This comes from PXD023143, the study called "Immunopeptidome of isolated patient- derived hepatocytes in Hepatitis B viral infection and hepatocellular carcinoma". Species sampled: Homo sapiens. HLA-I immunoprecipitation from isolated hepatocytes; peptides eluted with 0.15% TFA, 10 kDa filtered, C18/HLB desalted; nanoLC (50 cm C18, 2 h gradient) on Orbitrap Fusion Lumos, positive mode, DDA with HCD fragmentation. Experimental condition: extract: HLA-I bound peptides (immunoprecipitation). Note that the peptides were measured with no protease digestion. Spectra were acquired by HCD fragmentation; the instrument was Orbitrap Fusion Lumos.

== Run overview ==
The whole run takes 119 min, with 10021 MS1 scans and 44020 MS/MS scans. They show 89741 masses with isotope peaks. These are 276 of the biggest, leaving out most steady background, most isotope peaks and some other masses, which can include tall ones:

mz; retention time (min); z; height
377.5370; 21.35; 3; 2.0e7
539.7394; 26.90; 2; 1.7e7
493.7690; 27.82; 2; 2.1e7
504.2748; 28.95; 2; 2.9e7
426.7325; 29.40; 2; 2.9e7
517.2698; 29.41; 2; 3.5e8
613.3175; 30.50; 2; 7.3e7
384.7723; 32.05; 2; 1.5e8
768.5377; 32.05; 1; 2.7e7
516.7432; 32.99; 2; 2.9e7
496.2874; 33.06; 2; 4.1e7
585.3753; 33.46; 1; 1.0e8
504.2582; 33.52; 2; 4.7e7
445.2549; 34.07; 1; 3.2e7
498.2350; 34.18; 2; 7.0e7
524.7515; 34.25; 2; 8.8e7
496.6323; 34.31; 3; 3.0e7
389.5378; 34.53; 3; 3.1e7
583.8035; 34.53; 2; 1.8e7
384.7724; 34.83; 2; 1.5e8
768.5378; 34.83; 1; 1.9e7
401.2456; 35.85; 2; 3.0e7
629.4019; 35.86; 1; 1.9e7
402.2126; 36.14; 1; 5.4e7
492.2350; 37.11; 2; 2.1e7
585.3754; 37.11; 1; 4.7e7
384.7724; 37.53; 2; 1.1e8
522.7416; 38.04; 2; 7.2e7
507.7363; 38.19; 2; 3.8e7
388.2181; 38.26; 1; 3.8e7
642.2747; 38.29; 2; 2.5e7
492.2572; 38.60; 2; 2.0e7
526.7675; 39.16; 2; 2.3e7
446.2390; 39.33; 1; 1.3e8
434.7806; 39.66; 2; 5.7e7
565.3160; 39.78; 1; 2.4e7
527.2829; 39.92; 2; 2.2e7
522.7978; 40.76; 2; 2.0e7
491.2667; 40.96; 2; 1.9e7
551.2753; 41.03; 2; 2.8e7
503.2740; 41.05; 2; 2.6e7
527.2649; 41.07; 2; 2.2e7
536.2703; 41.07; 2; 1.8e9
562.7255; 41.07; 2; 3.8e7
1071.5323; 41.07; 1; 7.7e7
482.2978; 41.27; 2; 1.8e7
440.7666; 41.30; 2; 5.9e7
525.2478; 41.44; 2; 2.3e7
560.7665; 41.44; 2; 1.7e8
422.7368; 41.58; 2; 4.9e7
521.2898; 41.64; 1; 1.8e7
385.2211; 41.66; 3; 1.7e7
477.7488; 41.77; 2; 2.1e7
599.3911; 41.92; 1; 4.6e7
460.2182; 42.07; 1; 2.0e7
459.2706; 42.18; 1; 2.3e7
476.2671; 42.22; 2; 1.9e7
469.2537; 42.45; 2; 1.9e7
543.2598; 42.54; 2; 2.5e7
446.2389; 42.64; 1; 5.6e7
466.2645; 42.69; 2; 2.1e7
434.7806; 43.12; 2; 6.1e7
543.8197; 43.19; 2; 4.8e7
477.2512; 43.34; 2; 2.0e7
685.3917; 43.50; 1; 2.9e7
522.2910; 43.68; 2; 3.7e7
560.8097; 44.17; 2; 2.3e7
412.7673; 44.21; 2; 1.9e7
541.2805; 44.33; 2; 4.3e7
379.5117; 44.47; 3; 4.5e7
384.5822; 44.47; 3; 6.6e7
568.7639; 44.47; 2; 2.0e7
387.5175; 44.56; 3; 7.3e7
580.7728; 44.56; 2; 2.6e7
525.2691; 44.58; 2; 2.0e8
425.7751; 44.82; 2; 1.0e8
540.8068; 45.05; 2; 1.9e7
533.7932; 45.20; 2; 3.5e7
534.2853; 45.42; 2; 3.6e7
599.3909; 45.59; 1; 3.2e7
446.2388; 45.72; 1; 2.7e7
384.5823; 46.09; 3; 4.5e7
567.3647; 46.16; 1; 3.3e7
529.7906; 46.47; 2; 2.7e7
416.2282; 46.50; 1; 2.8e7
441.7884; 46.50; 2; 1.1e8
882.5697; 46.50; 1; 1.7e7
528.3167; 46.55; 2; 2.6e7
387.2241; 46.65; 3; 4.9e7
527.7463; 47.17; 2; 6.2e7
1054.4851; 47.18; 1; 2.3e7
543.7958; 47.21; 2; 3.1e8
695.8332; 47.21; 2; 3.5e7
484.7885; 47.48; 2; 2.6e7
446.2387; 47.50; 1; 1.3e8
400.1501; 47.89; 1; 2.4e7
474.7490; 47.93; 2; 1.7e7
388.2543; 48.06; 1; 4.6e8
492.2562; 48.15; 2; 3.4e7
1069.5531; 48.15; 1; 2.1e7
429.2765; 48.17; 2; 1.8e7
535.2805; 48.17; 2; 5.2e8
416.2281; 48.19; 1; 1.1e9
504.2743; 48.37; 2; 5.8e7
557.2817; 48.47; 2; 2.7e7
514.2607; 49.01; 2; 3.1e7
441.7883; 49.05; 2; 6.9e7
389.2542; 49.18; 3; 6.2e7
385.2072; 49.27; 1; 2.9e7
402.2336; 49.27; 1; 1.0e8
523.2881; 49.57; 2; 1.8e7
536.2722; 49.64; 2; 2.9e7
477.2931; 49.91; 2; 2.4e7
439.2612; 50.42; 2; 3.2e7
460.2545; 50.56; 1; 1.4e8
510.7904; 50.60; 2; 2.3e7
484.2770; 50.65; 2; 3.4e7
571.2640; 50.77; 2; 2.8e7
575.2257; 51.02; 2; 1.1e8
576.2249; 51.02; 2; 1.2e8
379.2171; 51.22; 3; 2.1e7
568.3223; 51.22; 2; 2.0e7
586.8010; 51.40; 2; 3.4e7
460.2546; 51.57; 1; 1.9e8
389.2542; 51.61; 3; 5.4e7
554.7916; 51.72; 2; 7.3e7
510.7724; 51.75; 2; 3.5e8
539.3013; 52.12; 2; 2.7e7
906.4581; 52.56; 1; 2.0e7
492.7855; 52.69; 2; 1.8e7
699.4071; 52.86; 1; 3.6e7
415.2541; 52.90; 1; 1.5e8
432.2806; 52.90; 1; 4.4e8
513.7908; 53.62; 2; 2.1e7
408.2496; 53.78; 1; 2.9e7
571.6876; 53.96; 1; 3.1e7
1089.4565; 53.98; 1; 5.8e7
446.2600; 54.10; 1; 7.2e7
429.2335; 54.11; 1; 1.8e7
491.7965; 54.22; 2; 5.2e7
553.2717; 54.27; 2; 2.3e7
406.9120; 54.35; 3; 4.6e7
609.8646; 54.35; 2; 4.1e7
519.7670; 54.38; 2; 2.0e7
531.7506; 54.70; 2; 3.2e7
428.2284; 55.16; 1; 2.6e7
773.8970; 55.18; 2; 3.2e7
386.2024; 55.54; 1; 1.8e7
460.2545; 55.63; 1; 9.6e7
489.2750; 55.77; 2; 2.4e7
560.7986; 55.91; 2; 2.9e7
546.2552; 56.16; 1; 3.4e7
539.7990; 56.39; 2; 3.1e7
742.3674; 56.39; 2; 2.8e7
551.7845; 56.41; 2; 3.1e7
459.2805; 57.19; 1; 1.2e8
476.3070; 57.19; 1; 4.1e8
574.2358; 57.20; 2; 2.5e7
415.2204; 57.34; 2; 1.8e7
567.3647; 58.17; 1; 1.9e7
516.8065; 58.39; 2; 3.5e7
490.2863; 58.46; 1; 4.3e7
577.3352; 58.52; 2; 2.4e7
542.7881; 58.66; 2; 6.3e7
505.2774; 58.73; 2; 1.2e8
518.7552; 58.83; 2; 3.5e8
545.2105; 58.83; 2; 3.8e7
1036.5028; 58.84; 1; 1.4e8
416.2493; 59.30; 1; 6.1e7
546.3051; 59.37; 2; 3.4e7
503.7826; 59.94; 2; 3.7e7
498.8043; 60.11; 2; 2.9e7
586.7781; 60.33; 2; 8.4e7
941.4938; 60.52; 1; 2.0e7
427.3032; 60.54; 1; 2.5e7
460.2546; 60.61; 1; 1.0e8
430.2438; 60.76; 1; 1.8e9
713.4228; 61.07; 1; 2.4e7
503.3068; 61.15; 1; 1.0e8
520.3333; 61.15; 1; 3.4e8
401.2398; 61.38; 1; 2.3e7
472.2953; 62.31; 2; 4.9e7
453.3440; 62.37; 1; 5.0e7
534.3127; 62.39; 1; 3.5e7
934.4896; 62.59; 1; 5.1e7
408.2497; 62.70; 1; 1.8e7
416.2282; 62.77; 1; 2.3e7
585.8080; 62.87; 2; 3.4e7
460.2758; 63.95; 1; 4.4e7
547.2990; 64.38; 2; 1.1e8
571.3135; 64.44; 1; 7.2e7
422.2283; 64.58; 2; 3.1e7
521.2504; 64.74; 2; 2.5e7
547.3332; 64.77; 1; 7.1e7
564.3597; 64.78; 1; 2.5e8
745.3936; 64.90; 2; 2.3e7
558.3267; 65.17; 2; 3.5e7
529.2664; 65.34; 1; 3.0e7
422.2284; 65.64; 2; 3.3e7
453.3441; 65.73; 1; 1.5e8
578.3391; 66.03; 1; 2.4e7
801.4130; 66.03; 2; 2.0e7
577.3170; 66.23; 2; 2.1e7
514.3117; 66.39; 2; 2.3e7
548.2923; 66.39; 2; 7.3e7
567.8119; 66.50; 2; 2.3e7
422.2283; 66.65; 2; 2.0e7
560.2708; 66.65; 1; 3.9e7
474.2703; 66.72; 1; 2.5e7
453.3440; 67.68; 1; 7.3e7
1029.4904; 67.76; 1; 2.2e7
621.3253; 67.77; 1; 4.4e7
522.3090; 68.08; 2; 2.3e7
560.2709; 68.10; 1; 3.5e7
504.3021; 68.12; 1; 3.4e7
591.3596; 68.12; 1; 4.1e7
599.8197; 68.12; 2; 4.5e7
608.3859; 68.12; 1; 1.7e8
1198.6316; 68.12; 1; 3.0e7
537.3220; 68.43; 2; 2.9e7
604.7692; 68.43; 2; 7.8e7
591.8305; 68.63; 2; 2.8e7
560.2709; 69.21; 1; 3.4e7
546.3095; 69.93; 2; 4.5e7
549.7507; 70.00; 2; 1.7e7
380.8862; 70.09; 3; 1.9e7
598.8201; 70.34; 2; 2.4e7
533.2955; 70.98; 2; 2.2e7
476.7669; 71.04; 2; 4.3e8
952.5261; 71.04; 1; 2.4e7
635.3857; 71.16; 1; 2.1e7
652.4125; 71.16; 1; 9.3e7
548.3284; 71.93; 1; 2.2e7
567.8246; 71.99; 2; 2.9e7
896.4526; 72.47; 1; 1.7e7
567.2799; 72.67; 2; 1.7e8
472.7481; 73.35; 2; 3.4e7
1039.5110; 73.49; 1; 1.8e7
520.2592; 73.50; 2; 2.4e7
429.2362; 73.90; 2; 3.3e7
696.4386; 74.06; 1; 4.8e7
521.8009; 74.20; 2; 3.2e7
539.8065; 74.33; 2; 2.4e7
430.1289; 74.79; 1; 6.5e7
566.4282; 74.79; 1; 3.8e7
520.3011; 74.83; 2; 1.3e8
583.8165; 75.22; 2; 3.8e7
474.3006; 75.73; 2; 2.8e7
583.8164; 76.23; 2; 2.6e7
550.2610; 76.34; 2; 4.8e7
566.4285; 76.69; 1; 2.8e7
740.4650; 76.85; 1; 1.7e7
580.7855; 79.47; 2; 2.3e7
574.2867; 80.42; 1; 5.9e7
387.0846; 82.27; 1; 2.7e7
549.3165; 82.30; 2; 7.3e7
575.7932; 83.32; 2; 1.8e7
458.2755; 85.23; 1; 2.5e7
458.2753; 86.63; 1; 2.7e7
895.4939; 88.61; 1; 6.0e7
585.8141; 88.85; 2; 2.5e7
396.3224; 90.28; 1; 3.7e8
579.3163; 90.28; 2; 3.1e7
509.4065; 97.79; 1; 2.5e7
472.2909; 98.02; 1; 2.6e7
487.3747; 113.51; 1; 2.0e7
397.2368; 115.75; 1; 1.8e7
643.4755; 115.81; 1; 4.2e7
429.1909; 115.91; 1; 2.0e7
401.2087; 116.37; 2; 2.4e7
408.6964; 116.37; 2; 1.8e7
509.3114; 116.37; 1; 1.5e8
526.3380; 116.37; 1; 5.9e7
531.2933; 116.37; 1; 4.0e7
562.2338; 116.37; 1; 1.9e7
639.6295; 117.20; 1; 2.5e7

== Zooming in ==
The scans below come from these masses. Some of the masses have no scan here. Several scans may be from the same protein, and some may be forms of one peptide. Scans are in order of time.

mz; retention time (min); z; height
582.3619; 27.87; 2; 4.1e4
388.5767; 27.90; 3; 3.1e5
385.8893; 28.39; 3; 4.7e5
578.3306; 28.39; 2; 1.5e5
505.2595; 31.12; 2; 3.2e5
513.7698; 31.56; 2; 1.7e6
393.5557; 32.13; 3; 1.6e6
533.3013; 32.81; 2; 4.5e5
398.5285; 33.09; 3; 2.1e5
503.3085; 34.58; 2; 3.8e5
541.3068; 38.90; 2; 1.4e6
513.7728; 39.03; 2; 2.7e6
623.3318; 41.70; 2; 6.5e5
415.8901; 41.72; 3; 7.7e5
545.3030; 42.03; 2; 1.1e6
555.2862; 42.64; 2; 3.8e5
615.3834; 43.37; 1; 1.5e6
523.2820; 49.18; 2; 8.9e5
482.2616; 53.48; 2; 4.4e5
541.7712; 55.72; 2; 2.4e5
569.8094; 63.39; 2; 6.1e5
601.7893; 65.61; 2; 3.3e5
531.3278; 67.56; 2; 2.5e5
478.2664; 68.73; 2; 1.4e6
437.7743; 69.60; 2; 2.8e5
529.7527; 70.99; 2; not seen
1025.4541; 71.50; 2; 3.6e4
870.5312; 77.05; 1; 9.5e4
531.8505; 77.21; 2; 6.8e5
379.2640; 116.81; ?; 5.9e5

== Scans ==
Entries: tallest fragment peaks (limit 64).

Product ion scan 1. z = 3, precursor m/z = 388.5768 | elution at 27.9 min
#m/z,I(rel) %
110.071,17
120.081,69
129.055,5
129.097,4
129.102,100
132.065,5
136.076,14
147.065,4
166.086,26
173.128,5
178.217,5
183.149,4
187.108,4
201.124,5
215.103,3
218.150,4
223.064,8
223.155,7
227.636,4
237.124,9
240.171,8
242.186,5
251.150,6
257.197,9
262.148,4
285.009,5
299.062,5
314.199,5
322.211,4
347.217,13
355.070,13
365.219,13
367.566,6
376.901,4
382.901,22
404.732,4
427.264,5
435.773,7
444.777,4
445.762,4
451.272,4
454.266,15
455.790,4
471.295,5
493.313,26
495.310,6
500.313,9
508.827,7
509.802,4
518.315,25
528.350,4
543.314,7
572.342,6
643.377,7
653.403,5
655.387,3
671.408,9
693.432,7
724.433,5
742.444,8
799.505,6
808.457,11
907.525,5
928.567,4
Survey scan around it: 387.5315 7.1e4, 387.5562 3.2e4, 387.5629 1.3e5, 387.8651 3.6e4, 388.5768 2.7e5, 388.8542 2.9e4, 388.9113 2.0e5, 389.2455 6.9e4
Best hit: KKVDSLKKAF (very high, 99%)
Interpreted peaks:
y1	166.086
y2	237.124
y3	365.219
y4	493.313
y6	693.432
y6(2+)	347.217
y7	808.457
y7(2+)	404.732
y8	907.525
y8(2+)	454.266
y9(2+)	518.315
b2	257.197
b2(2+)	129.102
b4	471.295
b6	671.408
b7	799.505
y9-NH3(2+)	509.802
b2-NH3	240.171
b4-NH3(2+)	227.636
b6-H2O	653.403
b8-NH3(2+)	455.790
parent-NH3(3+)	382.901
int(SL-CO)	173.128
int(VD-CO)	187.108
int(SL)	201.124
int(VD)	215.103
int(LK)	242.186
imm F	120.081

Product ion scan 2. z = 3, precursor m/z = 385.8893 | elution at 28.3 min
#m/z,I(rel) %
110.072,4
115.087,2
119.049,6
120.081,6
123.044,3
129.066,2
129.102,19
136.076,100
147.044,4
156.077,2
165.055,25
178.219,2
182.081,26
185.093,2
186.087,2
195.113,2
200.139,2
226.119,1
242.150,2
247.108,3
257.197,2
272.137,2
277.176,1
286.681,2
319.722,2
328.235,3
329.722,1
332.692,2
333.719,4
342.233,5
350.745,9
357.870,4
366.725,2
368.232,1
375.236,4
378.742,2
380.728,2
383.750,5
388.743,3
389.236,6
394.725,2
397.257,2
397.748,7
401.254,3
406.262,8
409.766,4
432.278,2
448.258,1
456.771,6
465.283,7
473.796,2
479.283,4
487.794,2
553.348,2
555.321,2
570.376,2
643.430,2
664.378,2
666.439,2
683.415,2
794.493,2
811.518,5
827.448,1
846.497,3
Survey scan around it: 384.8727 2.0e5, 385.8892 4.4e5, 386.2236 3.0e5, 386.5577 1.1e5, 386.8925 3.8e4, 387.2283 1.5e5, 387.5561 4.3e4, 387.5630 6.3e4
Best hit: KKKANLQYY (very high, 99%)
Interpreted peaks:
y1	182.081
b2	257.197
b2(2+)	129.102
b5	570.376
b6(2+)	342.233
b7	811.518
b7(2+)	406.262
b8(2+)	487.794
b5-NH3	553.348
b5-NH3(2+)	277.176
b6-NH3(2+)	333.719
b7-NH3	794.493
b7-H2O(2+)	397.257
b7-NH3(2+)	397.748
b8-NH3(2+)	479.283
int(AN)	186.087
int(KA)	200.139
int(LQ)	242.150
int(KKA)	328.235
imm Y	136.076

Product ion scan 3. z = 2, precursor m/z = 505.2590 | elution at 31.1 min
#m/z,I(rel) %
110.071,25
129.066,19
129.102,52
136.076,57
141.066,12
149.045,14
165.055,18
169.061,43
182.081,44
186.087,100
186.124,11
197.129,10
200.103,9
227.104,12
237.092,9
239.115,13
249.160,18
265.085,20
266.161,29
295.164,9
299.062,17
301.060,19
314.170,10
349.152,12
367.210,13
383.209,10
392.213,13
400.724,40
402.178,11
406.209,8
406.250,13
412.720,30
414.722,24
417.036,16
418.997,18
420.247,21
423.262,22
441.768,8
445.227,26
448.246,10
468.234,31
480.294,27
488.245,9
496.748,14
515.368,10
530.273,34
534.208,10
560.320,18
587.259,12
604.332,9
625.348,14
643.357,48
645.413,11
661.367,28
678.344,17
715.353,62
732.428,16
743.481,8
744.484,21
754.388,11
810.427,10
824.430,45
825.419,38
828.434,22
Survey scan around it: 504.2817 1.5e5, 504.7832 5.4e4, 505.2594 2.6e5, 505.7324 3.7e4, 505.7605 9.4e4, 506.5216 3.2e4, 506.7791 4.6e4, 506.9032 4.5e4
Best hit: GQYTHKIY (very high, 99%)
Interpreted peaks:
y1	182.081
y2	295.164
y3	423.262
y4	560.320
y5	661.367
y6	824.430
y6(2+)	412.720
b2	186.087
b3	349.152
b5	587.259
b6	715.353
b7	828.434
b7(2+)	414.722
y5-H2O	643.357
y7-NH3(2+)	468.234
b2-NH3	169.061
b7-H2O	810.427
b7-NH3(2+)	406.209
parent-NH3(2+)	496.748
int(TH)	239.115
int(HK)	266.161
int(THK)	367.210
int(YTH)	402.178
int(THKI)	480.294
int(YTHK)	530.273
imm H	110.071
imm Y	136.076

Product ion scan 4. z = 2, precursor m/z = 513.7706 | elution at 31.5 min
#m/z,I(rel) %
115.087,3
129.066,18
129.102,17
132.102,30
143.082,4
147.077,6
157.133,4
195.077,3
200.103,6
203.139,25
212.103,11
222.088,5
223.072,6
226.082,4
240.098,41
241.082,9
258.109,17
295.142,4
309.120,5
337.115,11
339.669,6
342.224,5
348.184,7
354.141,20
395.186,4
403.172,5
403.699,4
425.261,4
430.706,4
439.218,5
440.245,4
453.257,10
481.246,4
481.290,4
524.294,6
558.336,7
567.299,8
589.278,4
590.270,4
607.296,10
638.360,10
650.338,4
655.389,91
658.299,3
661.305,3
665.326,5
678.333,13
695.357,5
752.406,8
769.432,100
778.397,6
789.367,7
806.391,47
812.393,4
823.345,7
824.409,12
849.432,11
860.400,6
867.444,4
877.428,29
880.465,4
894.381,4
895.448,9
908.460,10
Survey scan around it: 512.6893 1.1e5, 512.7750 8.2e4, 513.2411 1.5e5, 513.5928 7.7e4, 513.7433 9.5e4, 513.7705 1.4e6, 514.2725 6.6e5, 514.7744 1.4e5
Best hit: EQNPRAQAL (very high, 99%)
Interpreted peaks:
y1	132.102
y2	203.139
y5	558.336
y6	655.389
y7	769.432
b2	258.109
b7	824.409
y6-NH3	638.360
y7-NH3	752.406
y8-NH3	880.465
b2-H2O	240.098
b2-NH3	241.082
b3-H2O	354.141
b5-H2O	607.296
b6-H2O	678.333
b6-H2O(2+)	339.669
b7-H2O	806.391
b7-H2O(2+)	403.699
b8-H2O	877.428
b8-H2O(2+)	439.218
int(AQ)	200.103
int(NP)	212.103
int(PRAQ)	453.257
int(PRAQA)	524.294

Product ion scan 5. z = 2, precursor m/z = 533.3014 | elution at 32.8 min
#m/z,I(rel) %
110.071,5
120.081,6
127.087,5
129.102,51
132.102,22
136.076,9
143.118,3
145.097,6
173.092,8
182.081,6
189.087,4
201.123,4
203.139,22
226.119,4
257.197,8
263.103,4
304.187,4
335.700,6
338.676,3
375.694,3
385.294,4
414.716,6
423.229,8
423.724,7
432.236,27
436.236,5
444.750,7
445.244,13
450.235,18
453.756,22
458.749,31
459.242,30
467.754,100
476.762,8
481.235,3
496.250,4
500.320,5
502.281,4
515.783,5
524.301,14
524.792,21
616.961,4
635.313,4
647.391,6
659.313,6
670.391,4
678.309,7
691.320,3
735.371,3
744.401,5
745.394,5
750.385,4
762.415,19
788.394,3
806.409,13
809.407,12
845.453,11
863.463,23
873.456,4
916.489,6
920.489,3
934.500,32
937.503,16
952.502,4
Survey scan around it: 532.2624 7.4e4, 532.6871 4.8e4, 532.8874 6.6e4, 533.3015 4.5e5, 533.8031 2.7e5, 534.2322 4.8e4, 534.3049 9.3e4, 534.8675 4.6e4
Best hit: KKKDFDTAL (very high, 99%)
Interpreted peaks:
y1	132.102
y2	203.139
y3	304.187
y7	809.407
y8	937.503
b2	257.197
b3	385.294
b4	500.320
b5	647.391
b6	762.415
b7	863.463
b7(2+)	432.236
b8	934.500
b8(2+)	467.754
b6-H2O	744.401
b6-NH3	745.394
b7-H2O	845.453
b7-H2O(2+)	423.229
b7-NH3(2+)	423.724
b8-H2O	916.489
b8-H2O(2+)	458.749
b8-NH3(2+)	459.242
parent-H2O(2+)	524.301
parent-NH3(2+)	524.792
int(TA-CO)	145.097
int(TA)	173.092
int(DF)	263.103
imm F	120.081

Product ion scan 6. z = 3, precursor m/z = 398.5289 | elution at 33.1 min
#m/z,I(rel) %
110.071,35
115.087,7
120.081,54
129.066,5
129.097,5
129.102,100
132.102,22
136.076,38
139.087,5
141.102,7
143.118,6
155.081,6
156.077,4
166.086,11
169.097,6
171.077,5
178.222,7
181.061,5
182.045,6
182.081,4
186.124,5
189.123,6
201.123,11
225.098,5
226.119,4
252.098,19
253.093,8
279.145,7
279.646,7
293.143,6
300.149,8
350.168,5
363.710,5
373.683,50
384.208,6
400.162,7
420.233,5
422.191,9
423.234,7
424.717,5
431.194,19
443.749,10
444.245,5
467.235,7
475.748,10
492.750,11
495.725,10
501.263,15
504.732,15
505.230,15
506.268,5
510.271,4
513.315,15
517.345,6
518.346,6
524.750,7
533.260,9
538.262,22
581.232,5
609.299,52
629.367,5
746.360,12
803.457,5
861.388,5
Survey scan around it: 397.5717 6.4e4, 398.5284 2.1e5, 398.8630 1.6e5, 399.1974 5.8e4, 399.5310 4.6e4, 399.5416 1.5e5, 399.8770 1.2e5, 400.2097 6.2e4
Best hit: GKFDHADRTF (very high, 99%)
Interpreted peaks:
y1	166.086
y3	423.234
y4	538.262
y5	609.299
y6	746.360
y6(2+)	373.683
y7	861.388
y7(2+)	431.194
y8(2+)	504.732
b2	186.124
b5(2+)	293.143
y7-H2O(2+)	422.191
y8-H2O(2+)	495.725
b2-NH3	169.097
int(FDH)	400.162
imm H	110.071
imm F	120.081
y8(2+) 13C	505.230

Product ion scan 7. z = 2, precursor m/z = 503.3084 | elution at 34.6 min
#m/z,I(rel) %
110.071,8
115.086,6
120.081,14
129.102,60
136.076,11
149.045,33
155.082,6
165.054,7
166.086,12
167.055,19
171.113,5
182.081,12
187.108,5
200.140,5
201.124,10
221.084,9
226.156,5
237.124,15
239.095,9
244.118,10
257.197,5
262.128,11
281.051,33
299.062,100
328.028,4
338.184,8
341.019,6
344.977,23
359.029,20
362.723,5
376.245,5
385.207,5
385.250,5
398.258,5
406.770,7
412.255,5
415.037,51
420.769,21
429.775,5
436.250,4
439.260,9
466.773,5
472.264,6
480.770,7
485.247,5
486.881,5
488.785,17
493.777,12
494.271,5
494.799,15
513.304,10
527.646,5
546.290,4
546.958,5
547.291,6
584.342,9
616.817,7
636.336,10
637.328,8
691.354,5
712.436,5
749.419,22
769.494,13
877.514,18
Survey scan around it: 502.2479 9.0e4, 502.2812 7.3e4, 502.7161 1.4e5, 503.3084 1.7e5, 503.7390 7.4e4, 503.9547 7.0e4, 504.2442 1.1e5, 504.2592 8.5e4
Best hit: KKLGDKVAF (very high, 99%)
Interpreted peaks:
y1	166.086
y2	237.124
y6	636.336
y7	749.419
y8	877.514
y8(2+)	439.260
b2	257.197
b7	769.494
b7(2+)	385.250
b8(2+)	420.769
b7-H2O(2+)	376.245
b8-NH3(2+)	412.255
parent-NH3(2+)	494.799
imm F	120.081

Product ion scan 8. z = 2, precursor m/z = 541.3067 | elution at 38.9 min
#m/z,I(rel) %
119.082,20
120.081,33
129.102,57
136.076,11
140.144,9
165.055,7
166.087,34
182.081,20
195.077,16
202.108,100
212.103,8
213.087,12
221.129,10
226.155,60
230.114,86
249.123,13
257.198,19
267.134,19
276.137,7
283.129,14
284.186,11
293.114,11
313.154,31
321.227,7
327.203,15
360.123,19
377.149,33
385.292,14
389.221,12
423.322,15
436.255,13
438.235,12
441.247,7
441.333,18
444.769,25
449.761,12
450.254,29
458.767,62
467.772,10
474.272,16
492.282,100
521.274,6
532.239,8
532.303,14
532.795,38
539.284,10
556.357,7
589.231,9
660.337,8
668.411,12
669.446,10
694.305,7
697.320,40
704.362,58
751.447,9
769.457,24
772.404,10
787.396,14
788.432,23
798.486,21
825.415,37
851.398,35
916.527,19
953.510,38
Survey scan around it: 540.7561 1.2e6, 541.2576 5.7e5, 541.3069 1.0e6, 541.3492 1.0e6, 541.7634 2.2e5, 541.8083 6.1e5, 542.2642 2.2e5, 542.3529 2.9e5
Best hit: KKKPGETFF (very high, 99%)
Interpreted peaks:
y1	166.087
y2	313.154
y6	697.320
y7	825.415
y8	953.510
b2	257.198
b3	385.292
b6	668.411
b7	769.457
b8	916.527
b8(2+)	458.767
b7-H2O	751.447
b8-H2O(2+)	449.761
b8-NH3(2+)	450.254
parent-H2O(2+)	532.303
parent-NH3(2+)	532.795
int(PGETF)	532.239
imm F	120.081
Further peaks fit a co-eluting peptide: TQM[+15.9949]PDPKTF (2+, m/z 540.76): b2 230.114, y2 267.134, b3 377.149, y4 492.282, b5 589.231, y6 704.362, y7 851.398

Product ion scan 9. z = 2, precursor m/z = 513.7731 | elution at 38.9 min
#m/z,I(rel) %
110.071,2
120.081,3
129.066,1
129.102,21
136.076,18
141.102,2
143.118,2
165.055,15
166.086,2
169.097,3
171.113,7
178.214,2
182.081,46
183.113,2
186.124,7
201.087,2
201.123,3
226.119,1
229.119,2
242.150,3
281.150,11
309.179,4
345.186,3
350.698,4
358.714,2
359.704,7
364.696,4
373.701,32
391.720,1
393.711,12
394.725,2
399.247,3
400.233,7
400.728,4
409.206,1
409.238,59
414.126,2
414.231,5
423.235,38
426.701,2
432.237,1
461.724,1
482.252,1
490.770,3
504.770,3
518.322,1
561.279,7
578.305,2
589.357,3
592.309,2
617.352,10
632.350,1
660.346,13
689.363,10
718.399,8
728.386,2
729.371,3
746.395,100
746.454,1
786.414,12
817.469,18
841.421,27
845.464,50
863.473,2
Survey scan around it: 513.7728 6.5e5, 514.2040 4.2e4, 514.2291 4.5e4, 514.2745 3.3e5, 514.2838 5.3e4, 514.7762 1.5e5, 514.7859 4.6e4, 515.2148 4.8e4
Best hit: GKGRFAEVY (very high, 99%)
Interpreted peaks:
y1	182.081
y2	281.150
y7	841.421
b2	186.124
b4	399.247
b6	617.352
b6(2+)	309.179
b7	746.395
b7(2+)	373.701
b8	845.464
b8(2+)	423.235
b2-NH3	169.097
b3-NH3	226.119
b7-H2O	728.386
b7-NH3	729.371
b7-H2O(2+)	364.696
b8-H2O(2+)	414.231
a6	589.357
a7	718.399
a8	817.469
parent-H2O(2+)	504.770
int(AE)	201.087
int(EV-CO)	201.123
int(EV)	229.119
int(GRFA)	432.237
imm F	120.081
imm Y	136.076

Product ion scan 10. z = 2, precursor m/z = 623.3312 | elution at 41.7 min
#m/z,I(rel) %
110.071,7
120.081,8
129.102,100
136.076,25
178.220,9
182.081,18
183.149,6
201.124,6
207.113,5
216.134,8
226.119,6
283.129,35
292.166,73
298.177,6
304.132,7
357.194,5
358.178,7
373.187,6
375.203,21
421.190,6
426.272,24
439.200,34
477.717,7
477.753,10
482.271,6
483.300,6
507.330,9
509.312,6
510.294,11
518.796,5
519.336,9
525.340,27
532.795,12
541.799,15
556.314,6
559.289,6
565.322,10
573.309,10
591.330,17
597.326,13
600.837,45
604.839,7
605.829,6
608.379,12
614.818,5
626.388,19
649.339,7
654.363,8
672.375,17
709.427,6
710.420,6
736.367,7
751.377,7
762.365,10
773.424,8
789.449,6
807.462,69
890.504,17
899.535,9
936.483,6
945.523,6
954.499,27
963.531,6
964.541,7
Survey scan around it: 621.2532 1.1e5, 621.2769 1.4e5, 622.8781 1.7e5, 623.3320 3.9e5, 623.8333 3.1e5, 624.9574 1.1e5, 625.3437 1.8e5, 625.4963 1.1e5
Best hit: YKM[+15.9949]PLSKVTY (very high, 99%)
Interpreted peaks:
y1	182.081
y2	283.129
y4	510.294
y5	597.326
y7	807.462
y8	954.499
y8(2+)	477.753
y9(2+)	541.799
b2	292.166
b3	439.200
b5	649.339
b6	736.367
b8	963.531
b8(2+)	482.271
b9(2+)	532.795
y7-H2O	789.449
y8-CH4SO	890.504
y8-H2O	936.483
b3-CH4SO	375.203
b3-H2O	421.190
b6-CH4SO	672.375
b8-CH4SO	899.535
b8-H2O	945.523
parent-CH4SO(2+)	591.330
parent-NH3(2+)	614.818
int(LS)	201.124
int(SK)	216.134
int(PLS)	298.177
int(M[+15.9949]PL)	358.178
int(PLSK)	426.272
int(PLSKV)	525.340
int(PLSKVT)	626.388
imm Y	136.076
b8 13C	964.541

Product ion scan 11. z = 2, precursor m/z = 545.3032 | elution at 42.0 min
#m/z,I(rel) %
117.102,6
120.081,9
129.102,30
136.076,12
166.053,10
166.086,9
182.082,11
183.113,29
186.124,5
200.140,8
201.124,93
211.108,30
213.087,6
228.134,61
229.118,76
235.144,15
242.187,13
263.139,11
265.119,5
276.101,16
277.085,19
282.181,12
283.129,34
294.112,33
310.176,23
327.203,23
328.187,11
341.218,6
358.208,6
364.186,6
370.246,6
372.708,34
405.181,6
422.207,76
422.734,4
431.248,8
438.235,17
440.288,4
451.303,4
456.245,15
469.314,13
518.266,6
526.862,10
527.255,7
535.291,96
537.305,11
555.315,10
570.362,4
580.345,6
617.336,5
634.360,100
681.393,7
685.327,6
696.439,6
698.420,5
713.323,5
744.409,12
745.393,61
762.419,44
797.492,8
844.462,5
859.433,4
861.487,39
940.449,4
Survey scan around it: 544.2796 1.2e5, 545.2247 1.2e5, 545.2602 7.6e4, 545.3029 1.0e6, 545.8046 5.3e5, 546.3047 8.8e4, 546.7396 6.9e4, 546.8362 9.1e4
Best hit: EVVQVIKQM[+15.9949] (very high, 99%)
Interpreted peaks:
y1	166.053
y2	294.112
y3	422.207
y4	535.291
y5	634.360
y6	762.419
y7	861.487
y7(2+)	431.248
b2	229.118
b3	328.187
b4	456.245
b5	555.315
y2-H2O	276.101
y2-NH3	277.085
y3-CH4SO	358.208
y3-NH3	405.181
y4-NH3	518.266
y5-CH4SO	570.362
y5-NH3	617.336
y6-CH4SO	698.420
y6-NH3	745.393
y7-CH4SO	797.492
y7-NH3	844.462
y7-NH3(2+)	422.734
b2-H2O	211.108
b3-H2O	310.176
b4-H2O	438.235
b5-H2O	537.305
a2	201.124
int(VQ-CO)	200.140
int(VQ)	228.134
int(IK)	242.187
int(VVQ)	327.203
int(QVI)	341.218
int(IKQ)	370.246
int(VQVI)	440.288
int(QVIK)	469.314

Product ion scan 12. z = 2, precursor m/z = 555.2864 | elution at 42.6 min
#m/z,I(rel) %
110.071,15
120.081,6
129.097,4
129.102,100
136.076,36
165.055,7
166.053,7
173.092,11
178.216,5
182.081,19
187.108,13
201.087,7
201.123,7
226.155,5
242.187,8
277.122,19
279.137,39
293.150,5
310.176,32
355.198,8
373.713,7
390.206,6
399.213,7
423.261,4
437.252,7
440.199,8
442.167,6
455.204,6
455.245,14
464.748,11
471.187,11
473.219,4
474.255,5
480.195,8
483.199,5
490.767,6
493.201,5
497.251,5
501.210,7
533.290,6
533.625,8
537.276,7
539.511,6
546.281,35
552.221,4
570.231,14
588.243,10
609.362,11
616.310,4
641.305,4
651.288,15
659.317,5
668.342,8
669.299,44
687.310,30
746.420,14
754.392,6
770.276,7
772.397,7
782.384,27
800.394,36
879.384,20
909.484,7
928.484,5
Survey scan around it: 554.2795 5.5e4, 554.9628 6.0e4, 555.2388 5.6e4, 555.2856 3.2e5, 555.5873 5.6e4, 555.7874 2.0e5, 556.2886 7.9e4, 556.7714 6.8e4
Best hit: EAYHSVIKY (very high, 99%)
Interpreted peaks:
y1	182.081
y2	310.176
y3	423.261
y5	609.362
y6	746.420
y6(2+)	373.713
y7	909.484
y7(2+)	455.245
y8(2+)	490.767
b2	201.087
b4	501.210
b5	588.243
b6	687.310
b7	800.394
b8	928.484
b8(2+)	464.748
y2-NH3	293.150
b4-H2O	483.199
b5-H2O	570.231
b6-H2O	669.299
b7-H2O	782.384
a2	173.092
a6	659.317
a7	772.397
parent-H2O(2+)	546.281
int(SV)	187.108
int(IK)	242.187
int(HSVI)	437.252
imm H	110.071
imm Y	136.076

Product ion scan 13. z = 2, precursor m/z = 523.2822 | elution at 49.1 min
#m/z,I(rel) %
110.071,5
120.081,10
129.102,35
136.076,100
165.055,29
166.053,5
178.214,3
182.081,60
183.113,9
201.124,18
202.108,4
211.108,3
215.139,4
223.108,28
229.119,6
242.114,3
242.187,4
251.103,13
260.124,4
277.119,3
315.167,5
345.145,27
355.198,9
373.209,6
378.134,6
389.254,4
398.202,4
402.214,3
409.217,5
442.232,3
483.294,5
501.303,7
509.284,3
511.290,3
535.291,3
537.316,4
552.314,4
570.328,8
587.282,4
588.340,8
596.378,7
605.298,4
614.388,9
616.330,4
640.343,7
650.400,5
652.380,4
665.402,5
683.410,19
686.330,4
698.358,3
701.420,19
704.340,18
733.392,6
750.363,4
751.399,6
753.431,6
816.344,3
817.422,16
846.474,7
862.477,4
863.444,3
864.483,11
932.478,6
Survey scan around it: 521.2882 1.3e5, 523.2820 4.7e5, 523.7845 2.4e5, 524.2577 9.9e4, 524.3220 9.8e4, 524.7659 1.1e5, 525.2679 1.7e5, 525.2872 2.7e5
Best hit: IKSATISYY (very high, 99%)
Interpreted peaks:
y1	182.081
y2	345.145
y8	932.478
b2	242.187
b5	501.303
b6	614.388
b7	701.420
b8	864.483
b5-H2O	483.294
b6-H2O	596.378
b7-H2O	683.410
b8-H2O	846.474
int(IS-H2O)	183.113
int(IS)	201.124
int(TI)	215.139
int(SY-CO)	223.108
int(SAT-H2O)	242.114
int(SY)	251.103
int(SAT)	260.124
int(SATI)	373.209
imm Y	136.076

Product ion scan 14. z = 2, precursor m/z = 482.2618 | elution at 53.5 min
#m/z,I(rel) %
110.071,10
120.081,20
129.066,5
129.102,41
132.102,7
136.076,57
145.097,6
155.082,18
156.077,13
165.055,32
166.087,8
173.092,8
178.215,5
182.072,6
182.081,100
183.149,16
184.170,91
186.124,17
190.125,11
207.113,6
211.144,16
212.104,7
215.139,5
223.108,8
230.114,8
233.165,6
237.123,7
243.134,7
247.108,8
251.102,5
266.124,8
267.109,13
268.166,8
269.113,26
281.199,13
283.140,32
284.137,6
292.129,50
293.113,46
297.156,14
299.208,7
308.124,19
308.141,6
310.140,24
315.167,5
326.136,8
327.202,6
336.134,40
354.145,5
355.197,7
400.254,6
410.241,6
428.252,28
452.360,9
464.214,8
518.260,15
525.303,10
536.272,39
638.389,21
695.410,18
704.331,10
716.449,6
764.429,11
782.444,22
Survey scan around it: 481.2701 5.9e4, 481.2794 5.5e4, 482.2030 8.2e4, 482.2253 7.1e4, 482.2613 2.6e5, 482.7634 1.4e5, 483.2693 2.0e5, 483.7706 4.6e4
Best hit: GKLEPLGSY (very high, 99%)
Interpreted peaks:
y1	182.081
y2	269.113
y3	326.136
y5	536.272
b2	186.124
b3	299.208
b4	428.252
b5	525.303
b6	638.389
b7	695.410
b8	782.444
y2-H2O	251.102
y3-H2O	308.124
y5-H2O	518.260
b3-H2O	281.199
b4-H2O	410.241
b8-H2O	764.429
a4	400.254
int(PLG)	268.166
int(PLGS)	355.197
imm Y	136.076

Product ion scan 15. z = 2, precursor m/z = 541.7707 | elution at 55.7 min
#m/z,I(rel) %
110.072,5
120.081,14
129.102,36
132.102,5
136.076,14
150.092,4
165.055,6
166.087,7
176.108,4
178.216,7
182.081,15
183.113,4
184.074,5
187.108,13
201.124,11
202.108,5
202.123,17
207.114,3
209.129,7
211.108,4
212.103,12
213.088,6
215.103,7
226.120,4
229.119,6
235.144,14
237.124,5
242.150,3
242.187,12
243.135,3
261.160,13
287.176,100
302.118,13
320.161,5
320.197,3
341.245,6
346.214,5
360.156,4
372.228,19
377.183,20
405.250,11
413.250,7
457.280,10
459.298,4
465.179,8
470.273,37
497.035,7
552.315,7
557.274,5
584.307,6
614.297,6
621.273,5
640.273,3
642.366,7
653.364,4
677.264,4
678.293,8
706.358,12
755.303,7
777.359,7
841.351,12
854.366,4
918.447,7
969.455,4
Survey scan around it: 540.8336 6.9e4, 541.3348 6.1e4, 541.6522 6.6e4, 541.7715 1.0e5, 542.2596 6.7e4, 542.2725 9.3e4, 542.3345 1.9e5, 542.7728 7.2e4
Best hit: LKYPGM[+15.9949]PNF (very high, 99%)
Interpreted peaks:
y1	166.087
y3	377.183
y6	678.293
y7	841.351
y8	969.455
b2	242.187
b3	405.250
b6	706.358
y3-NH3	360.156
y6-CH4SO	614.297
y7-CH4SO	777.359
b6-CH4SO	642.366
imm F	120.081
imm Y	136.076

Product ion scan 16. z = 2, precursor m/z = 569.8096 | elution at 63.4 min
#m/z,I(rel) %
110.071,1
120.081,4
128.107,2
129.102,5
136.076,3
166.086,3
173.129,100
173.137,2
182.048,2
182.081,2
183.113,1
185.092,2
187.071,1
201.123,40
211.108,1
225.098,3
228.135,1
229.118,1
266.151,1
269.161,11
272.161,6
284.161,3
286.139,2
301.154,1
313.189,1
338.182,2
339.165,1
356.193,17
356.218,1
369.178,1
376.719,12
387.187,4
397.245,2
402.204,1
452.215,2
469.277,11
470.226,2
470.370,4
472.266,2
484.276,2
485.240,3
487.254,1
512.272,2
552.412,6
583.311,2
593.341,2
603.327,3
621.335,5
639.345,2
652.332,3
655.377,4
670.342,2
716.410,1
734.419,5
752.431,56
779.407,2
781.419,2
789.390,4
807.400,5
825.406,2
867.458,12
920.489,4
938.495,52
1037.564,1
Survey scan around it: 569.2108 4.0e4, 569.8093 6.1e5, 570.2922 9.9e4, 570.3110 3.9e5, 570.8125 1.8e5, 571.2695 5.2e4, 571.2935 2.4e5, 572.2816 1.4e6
Best hit: TVADPSVISHL (very high, 99%)
Interpreted peaks:
y2	269.161
y3	356.193
y4	469.277
y6	655.377
y7	752.431
y7(2+)	376.719
y8	867.458
y9	938.495
y10	1037.564
b2	201.123
b3	272.161
b4	387.187
b7	670.342
y3-H2O	338.182
y7-H2O	734.419
y9-H2O	920.489
b2-H2O	183.113
b4-H2O	369.178
b7-H2O	652.332
a2	173.129
int(PS)	185.092
int(AD)	187.071
int(SH)	225.098
int(PSV-H2O)	266.151
int(PSV)	284.161
int(VAD)	286.139
int(PSVI)	397.245
int(PSVIS)	484.276
int(PSVISH)	621.335
imm H	110.071

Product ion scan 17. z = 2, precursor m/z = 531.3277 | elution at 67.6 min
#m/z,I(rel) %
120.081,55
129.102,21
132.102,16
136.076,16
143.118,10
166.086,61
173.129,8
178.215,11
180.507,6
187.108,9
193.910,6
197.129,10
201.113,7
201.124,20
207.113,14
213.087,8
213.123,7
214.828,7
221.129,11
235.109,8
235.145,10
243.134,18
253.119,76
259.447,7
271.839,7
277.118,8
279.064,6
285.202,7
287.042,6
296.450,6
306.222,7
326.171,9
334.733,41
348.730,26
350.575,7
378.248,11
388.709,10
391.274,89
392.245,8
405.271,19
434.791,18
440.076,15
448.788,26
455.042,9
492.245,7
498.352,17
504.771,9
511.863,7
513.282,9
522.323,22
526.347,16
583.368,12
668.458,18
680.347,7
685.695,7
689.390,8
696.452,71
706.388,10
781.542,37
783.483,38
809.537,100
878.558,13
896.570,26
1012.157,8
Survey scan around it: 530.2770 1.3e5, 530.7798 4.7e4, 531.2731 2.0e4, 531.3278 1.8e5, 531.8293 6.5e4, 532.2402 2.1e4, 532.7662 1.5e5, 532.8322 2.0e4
Best hit: RKQLGLLSF (low, 50%); or RKQIGLLSF (low, 50%)
Interpreted peaks, assuming the first:
y1	166.086
y2	253.119
b2	285.202
b4	526.347
b5	583.368
b6	696.452
b6(2+)	348.730
b7	809.537
b7(2+)	405.271
b8	896.570
b8(2+)	448.788
y2-H2O	235.109
b8-H2O	878.558
a4	498.352
a6	668.458
a7	781.542
parent-H2O(2+)	522.323
int(LS-CO)	173.129
int(LS)	201.124
imm F	120.081

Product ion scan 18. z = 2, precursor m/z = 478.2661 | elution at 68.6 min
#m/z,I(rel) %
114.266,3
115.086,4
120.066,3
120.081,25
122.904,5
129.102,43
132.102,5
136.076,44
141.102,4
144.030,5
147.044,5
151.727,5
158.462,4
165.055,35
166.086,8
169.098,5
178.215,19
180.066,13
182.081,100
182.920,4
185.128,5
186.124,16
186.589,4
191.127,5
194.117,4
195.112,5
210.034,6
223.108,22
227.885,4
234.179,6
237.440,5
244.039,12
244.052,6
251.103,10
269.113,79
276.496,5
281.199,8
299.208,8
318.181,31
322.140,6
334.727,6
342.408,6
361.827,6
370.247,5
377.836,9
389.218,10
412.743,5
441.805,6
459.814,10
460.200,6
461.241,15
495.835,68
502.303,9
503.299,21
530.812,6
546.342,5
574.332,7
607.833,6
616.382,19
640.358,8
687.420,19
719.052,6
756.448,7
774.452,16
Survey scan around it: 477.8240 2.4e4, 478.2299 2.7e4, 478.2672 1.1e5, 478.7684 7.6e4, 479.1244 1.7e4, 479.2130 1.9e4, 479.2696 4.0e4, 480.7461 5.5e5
Best hit: GKLGFLASY (very high, 99%)
Interpreted peaks:
y1	182.081
y2	269.113
b2	186.124
b3	299.208
b5	503.299
b6	616.382
b7	687.420
b8	774.452
y2-H2O	251.103
y3-H2O	322.140
b2-NH3	169.098
b3-H2O	281.199
b8-H2O	756.448
int(LA)	185.128
int(LGF)	318.181
int(GFLA)	389.218
imm F	120.081
imm Y	136.076

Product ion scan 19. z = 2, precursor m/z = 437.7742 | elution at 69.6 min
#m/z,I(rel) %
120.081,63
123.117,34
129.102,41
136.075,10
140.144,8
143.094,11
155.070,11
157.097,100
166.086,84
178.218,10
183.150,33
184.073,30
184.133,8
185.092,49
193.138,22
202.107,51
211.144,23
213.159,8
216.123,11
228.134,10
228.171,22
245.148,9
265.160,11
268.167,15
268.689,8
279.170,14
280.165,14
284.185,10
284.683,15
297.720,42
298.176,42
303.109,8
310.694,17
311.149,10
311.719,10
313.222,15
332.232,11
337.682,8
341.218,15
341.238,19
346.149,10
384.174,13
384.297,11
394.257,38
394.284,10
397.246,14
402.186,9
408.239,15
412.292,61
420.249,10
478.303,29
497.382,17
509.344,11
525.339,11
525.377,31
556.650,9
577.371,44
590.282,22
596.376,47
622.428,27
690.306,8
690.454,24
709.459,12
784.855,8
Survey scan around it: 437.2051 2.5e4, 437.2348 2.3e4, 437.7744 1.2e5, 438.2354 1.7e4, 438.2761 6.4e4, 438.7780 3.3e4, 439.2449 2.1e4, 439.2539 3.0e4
Best hit: SPLVKAIF (very high, 99%)
Interpreted peaks:
y1	166.086
y2	279.170
y4	478.303
y5	577.371
y6	690.454
y7(2+)	394.257
b2	185.092
b3	298.176
b4	397.246
b5	525.339
b6	596.376
b7	709.459
b3-H2O	280.165
a2	157.097
int(PL-CO)	183.150
int(PL)	211.144
int(LV)	213.159
int(VK)	228.171
int(KAI)	313.222
int(LVKA)	412.292
int(PLVKA)	509.344
int(PLVKAI)	622.428
imm F	120.081

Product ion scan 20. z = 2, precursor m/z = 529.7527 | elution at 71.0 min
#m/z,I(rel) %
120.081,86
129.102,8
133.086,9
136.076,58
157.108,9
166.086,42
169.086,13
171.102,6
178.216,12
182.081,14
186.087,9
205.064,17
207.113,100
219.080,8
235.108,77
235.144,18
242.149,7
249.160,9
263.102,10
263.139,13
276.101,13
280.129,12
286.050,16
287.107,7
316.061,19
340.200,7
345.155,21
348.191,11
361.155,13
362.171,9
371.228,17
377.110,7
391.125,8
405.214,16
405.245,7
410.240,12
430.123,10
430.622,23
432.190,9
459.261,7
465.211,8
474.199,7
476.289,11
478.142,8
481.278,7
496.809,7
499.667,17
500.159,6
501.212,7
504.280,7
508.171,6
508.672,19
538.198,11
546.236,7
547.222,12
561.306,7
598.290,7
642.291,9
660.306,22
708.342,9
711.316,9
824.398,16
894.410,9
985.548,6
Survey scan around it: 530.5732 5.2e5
Best hit: AYLGVGM[+15.9949]ANF (very high, 99%)
Interpreted peaks:
y1	166.086
y2	280.129
y7	711.316
y8	824.398
b2	235.108
b3	348.191
b4	405.214
b5	504.280
b6	561.306
b7	708.342
y2-NH3	263.102
y5-NH3	538.198
a2	207.113
a5	476.289
int(AN)	186.087
int(GM[+15.9949])	205.064
int(M[+15.9949]A)	219.080
int(GM[+15.9949]A)	276.101
int(GVGM[+15.9949])	361.155
imm F	120.081
imm Y	136.076

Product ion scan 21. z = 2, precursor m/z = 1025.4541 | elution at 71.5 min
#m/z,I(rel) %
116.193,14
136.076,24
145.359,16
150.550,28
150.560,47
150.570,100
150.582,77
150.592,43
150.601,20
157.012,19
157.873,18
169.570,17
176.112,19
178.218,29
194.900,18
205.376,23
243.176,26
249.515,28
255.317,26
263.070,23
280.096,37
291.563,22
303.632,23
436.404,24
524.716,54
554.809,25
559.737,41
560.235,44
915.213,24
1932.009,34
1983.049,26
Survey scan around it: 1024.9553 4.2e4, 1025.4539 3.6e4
Best hit: unknown

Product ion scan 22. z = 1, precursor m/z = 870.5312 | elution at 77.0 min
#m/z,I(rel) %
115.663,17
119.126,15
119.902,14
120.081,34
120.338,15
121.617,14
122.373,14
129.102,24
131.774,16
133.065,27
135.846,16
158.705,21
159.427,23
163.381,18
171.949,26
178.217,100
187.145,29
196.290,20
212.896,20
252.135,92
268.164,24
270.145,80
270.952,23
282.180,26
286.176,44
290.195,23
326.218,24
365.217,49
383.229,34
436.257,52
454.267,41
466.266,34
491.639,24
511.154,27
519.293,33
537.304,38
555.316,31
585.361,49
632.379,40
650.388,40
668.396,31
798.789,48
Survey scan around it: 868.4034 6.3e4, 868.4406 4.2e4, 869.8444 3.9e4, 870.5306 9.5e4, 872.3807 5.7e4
Best hit: LATPATLAL (very high, 99%)
Interpreted peaks:
y6	585.361
b3	286.176
b4	383.229
b5	454.267
b6	555.316
b7	668.396
b4-H2O	365.217
b5-H2O	436.257
b6-H2O	537.304
b7-H2O	650.388
int(ATP-H2O)	252.135
int(ATP)	270.145

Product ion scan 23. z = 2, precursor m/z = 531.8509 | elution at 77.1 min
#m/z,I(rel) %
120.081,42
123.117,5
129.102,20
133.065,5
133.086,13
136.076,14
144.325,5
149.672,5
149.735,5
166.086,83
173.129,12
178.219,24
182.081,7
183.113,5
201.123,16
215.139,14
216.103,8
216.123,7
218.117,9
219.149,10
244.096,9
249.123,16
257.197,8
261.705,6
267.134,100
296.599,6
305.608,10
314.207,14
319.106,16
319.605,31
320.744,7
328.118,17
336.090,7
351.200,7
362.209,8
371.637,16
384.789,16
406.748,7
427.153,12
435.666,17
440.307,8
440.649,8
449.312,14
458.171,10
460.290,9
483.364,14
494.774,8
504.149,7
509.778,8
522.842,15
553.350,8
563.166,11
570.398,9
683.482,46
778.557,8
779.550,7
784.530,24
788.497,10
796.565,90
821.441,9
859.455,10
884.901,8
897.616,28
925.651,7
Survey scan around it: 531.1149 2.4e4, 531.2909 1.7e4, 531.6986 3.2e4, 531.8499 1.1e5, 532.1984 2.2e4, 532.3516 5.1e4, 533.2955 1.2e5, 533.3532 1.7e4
Best hit: KKLLSLLTF (very high, 99%)
Interpreted peaks:
y1	166.086
y2	267.134
b2	257.197
b4	483.364
b5	570.398
b6	683.482
b7	796.565
b8	897.616
b8(2+)	449.312
y2-H2O	249.123
y3-H2O	362.209
y7-H2O	788.497
b7-H2O	778.557
b8-H2O(2+)	440.307
parent-H2O(2+)	522.842
int(LS-CO)	173.129
int(LS-H2O)	183.113
int(LS)	201.123
int(LT)	215.139
int(LLS)	314.207
imm F	120.081

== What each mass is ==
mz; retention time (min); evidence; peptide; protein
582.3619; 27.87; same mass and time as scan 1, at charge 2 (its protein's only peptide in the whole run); KKVDSLKKAF; CAVIN2 (rests on one peptide)
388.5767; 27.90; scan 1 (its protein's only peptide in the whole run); KKVDSLKKAF; CAVIN2 (rests on one peptide)
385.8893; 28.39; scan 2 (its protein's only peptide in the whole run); KKKANLQYY; PSMC3 (rests on one peptide)
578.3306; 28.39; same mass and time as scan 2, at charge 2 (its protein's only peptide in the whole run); KKKANLQYY; PSMC3 (rests on one peptide)
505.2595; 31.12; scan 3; GQYTHKIY; PITPNB (or a close relative)
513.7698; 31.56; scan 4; EQNPRAQAL; PON3
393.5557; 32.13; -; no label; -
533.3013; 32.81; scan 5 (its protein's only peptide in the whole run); KKKDFDTAL; STIP1 (rests on one peptide)
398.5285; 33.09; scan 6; GKFDHADRTF; LRBA
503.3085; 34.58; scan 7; KKLGDKVAF; ACSS2
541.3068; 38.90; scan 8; KKKPGETFF; TGFBR2
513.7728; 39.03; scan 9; GKGRFAEVY; TGFBR2
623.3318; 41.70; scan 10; YKM[+15.9949]PLSKVTY; SLC14A1
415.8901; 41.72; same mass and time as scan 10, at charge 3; YKM[+15.9949]PLSKVTY; SLC14A1
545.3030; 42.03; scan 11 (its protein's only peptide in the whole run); EVVQVIKQM[+15.9949]; PLCB2 (rests on one peptide)
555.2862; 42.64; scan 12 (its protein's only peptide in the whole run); EAYHSVIKY; TRAPPC12 (rests on one peptide)
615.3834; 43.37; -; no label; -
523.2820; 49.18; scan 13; IKSATISYY; ARHGAP45
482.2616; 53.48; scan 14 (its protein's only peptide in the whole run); GKLEPLGSY; PTPRJ (rests on one peptide)
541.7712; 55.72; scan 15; LKYPGM[+15.9949]PNF; PON3
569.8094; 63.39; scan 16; TVADPSVISHL; ACSS2
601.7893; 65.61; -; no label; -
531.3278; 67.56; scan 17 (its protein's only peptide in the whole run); RKQLGLLSF (I or L uncertain); STEAP2 (or a close relative) (rests on one peptide)
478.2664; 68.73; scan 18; GKLGFLASY; SREBF2
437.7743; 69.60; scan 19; SPLVKAIF; SREBF2
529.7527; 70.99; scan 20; AYLGVGM[+15.9949]ANF; SLC14A1
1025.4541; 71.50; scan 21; no label; -
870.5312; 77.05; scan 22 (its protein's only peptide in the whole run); LATPATLAL; LYNX1 (rests on one peptide)
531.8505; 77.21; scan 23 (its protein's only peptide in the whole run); KKLLSLLTF; MAP3K1 (rests on one peptide)
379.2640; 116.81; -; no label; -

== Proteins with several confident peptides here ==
- Scans 4 and 15: 2 peptides of Serum paraoxonase/lactonase 3 (PON3, Q15166). These scans cover residues 69-77 and 92-100 of its 354 residues.
- Scans 7 and 16: 2 peptides of Acetyl-coenzyme A synthetase, cytoplasmic (ACSS2, Q9NR19). These scans cover residues 115-123 and 682-692 of its 701 residues.
- Scans 8 and 9: 2 peptides of TGF-beta receptor type-2 (TGFBR2, P37173). These scans cover residues 126-134 and 251-259 of its 567 residues.
- Scans 10 and 20: 2 peptides of Urea transporter 1 (SLC14A1, Q13336). These scans cover residues 320-329 and 360-369 of its 389 residues.
- Scans 18 and 19: 2 peptides of Sterol regulatory element-binding protein 2 (SREBF2, Q12772). These scans cover residues 730-738 and 914-921 of its 1141 residues.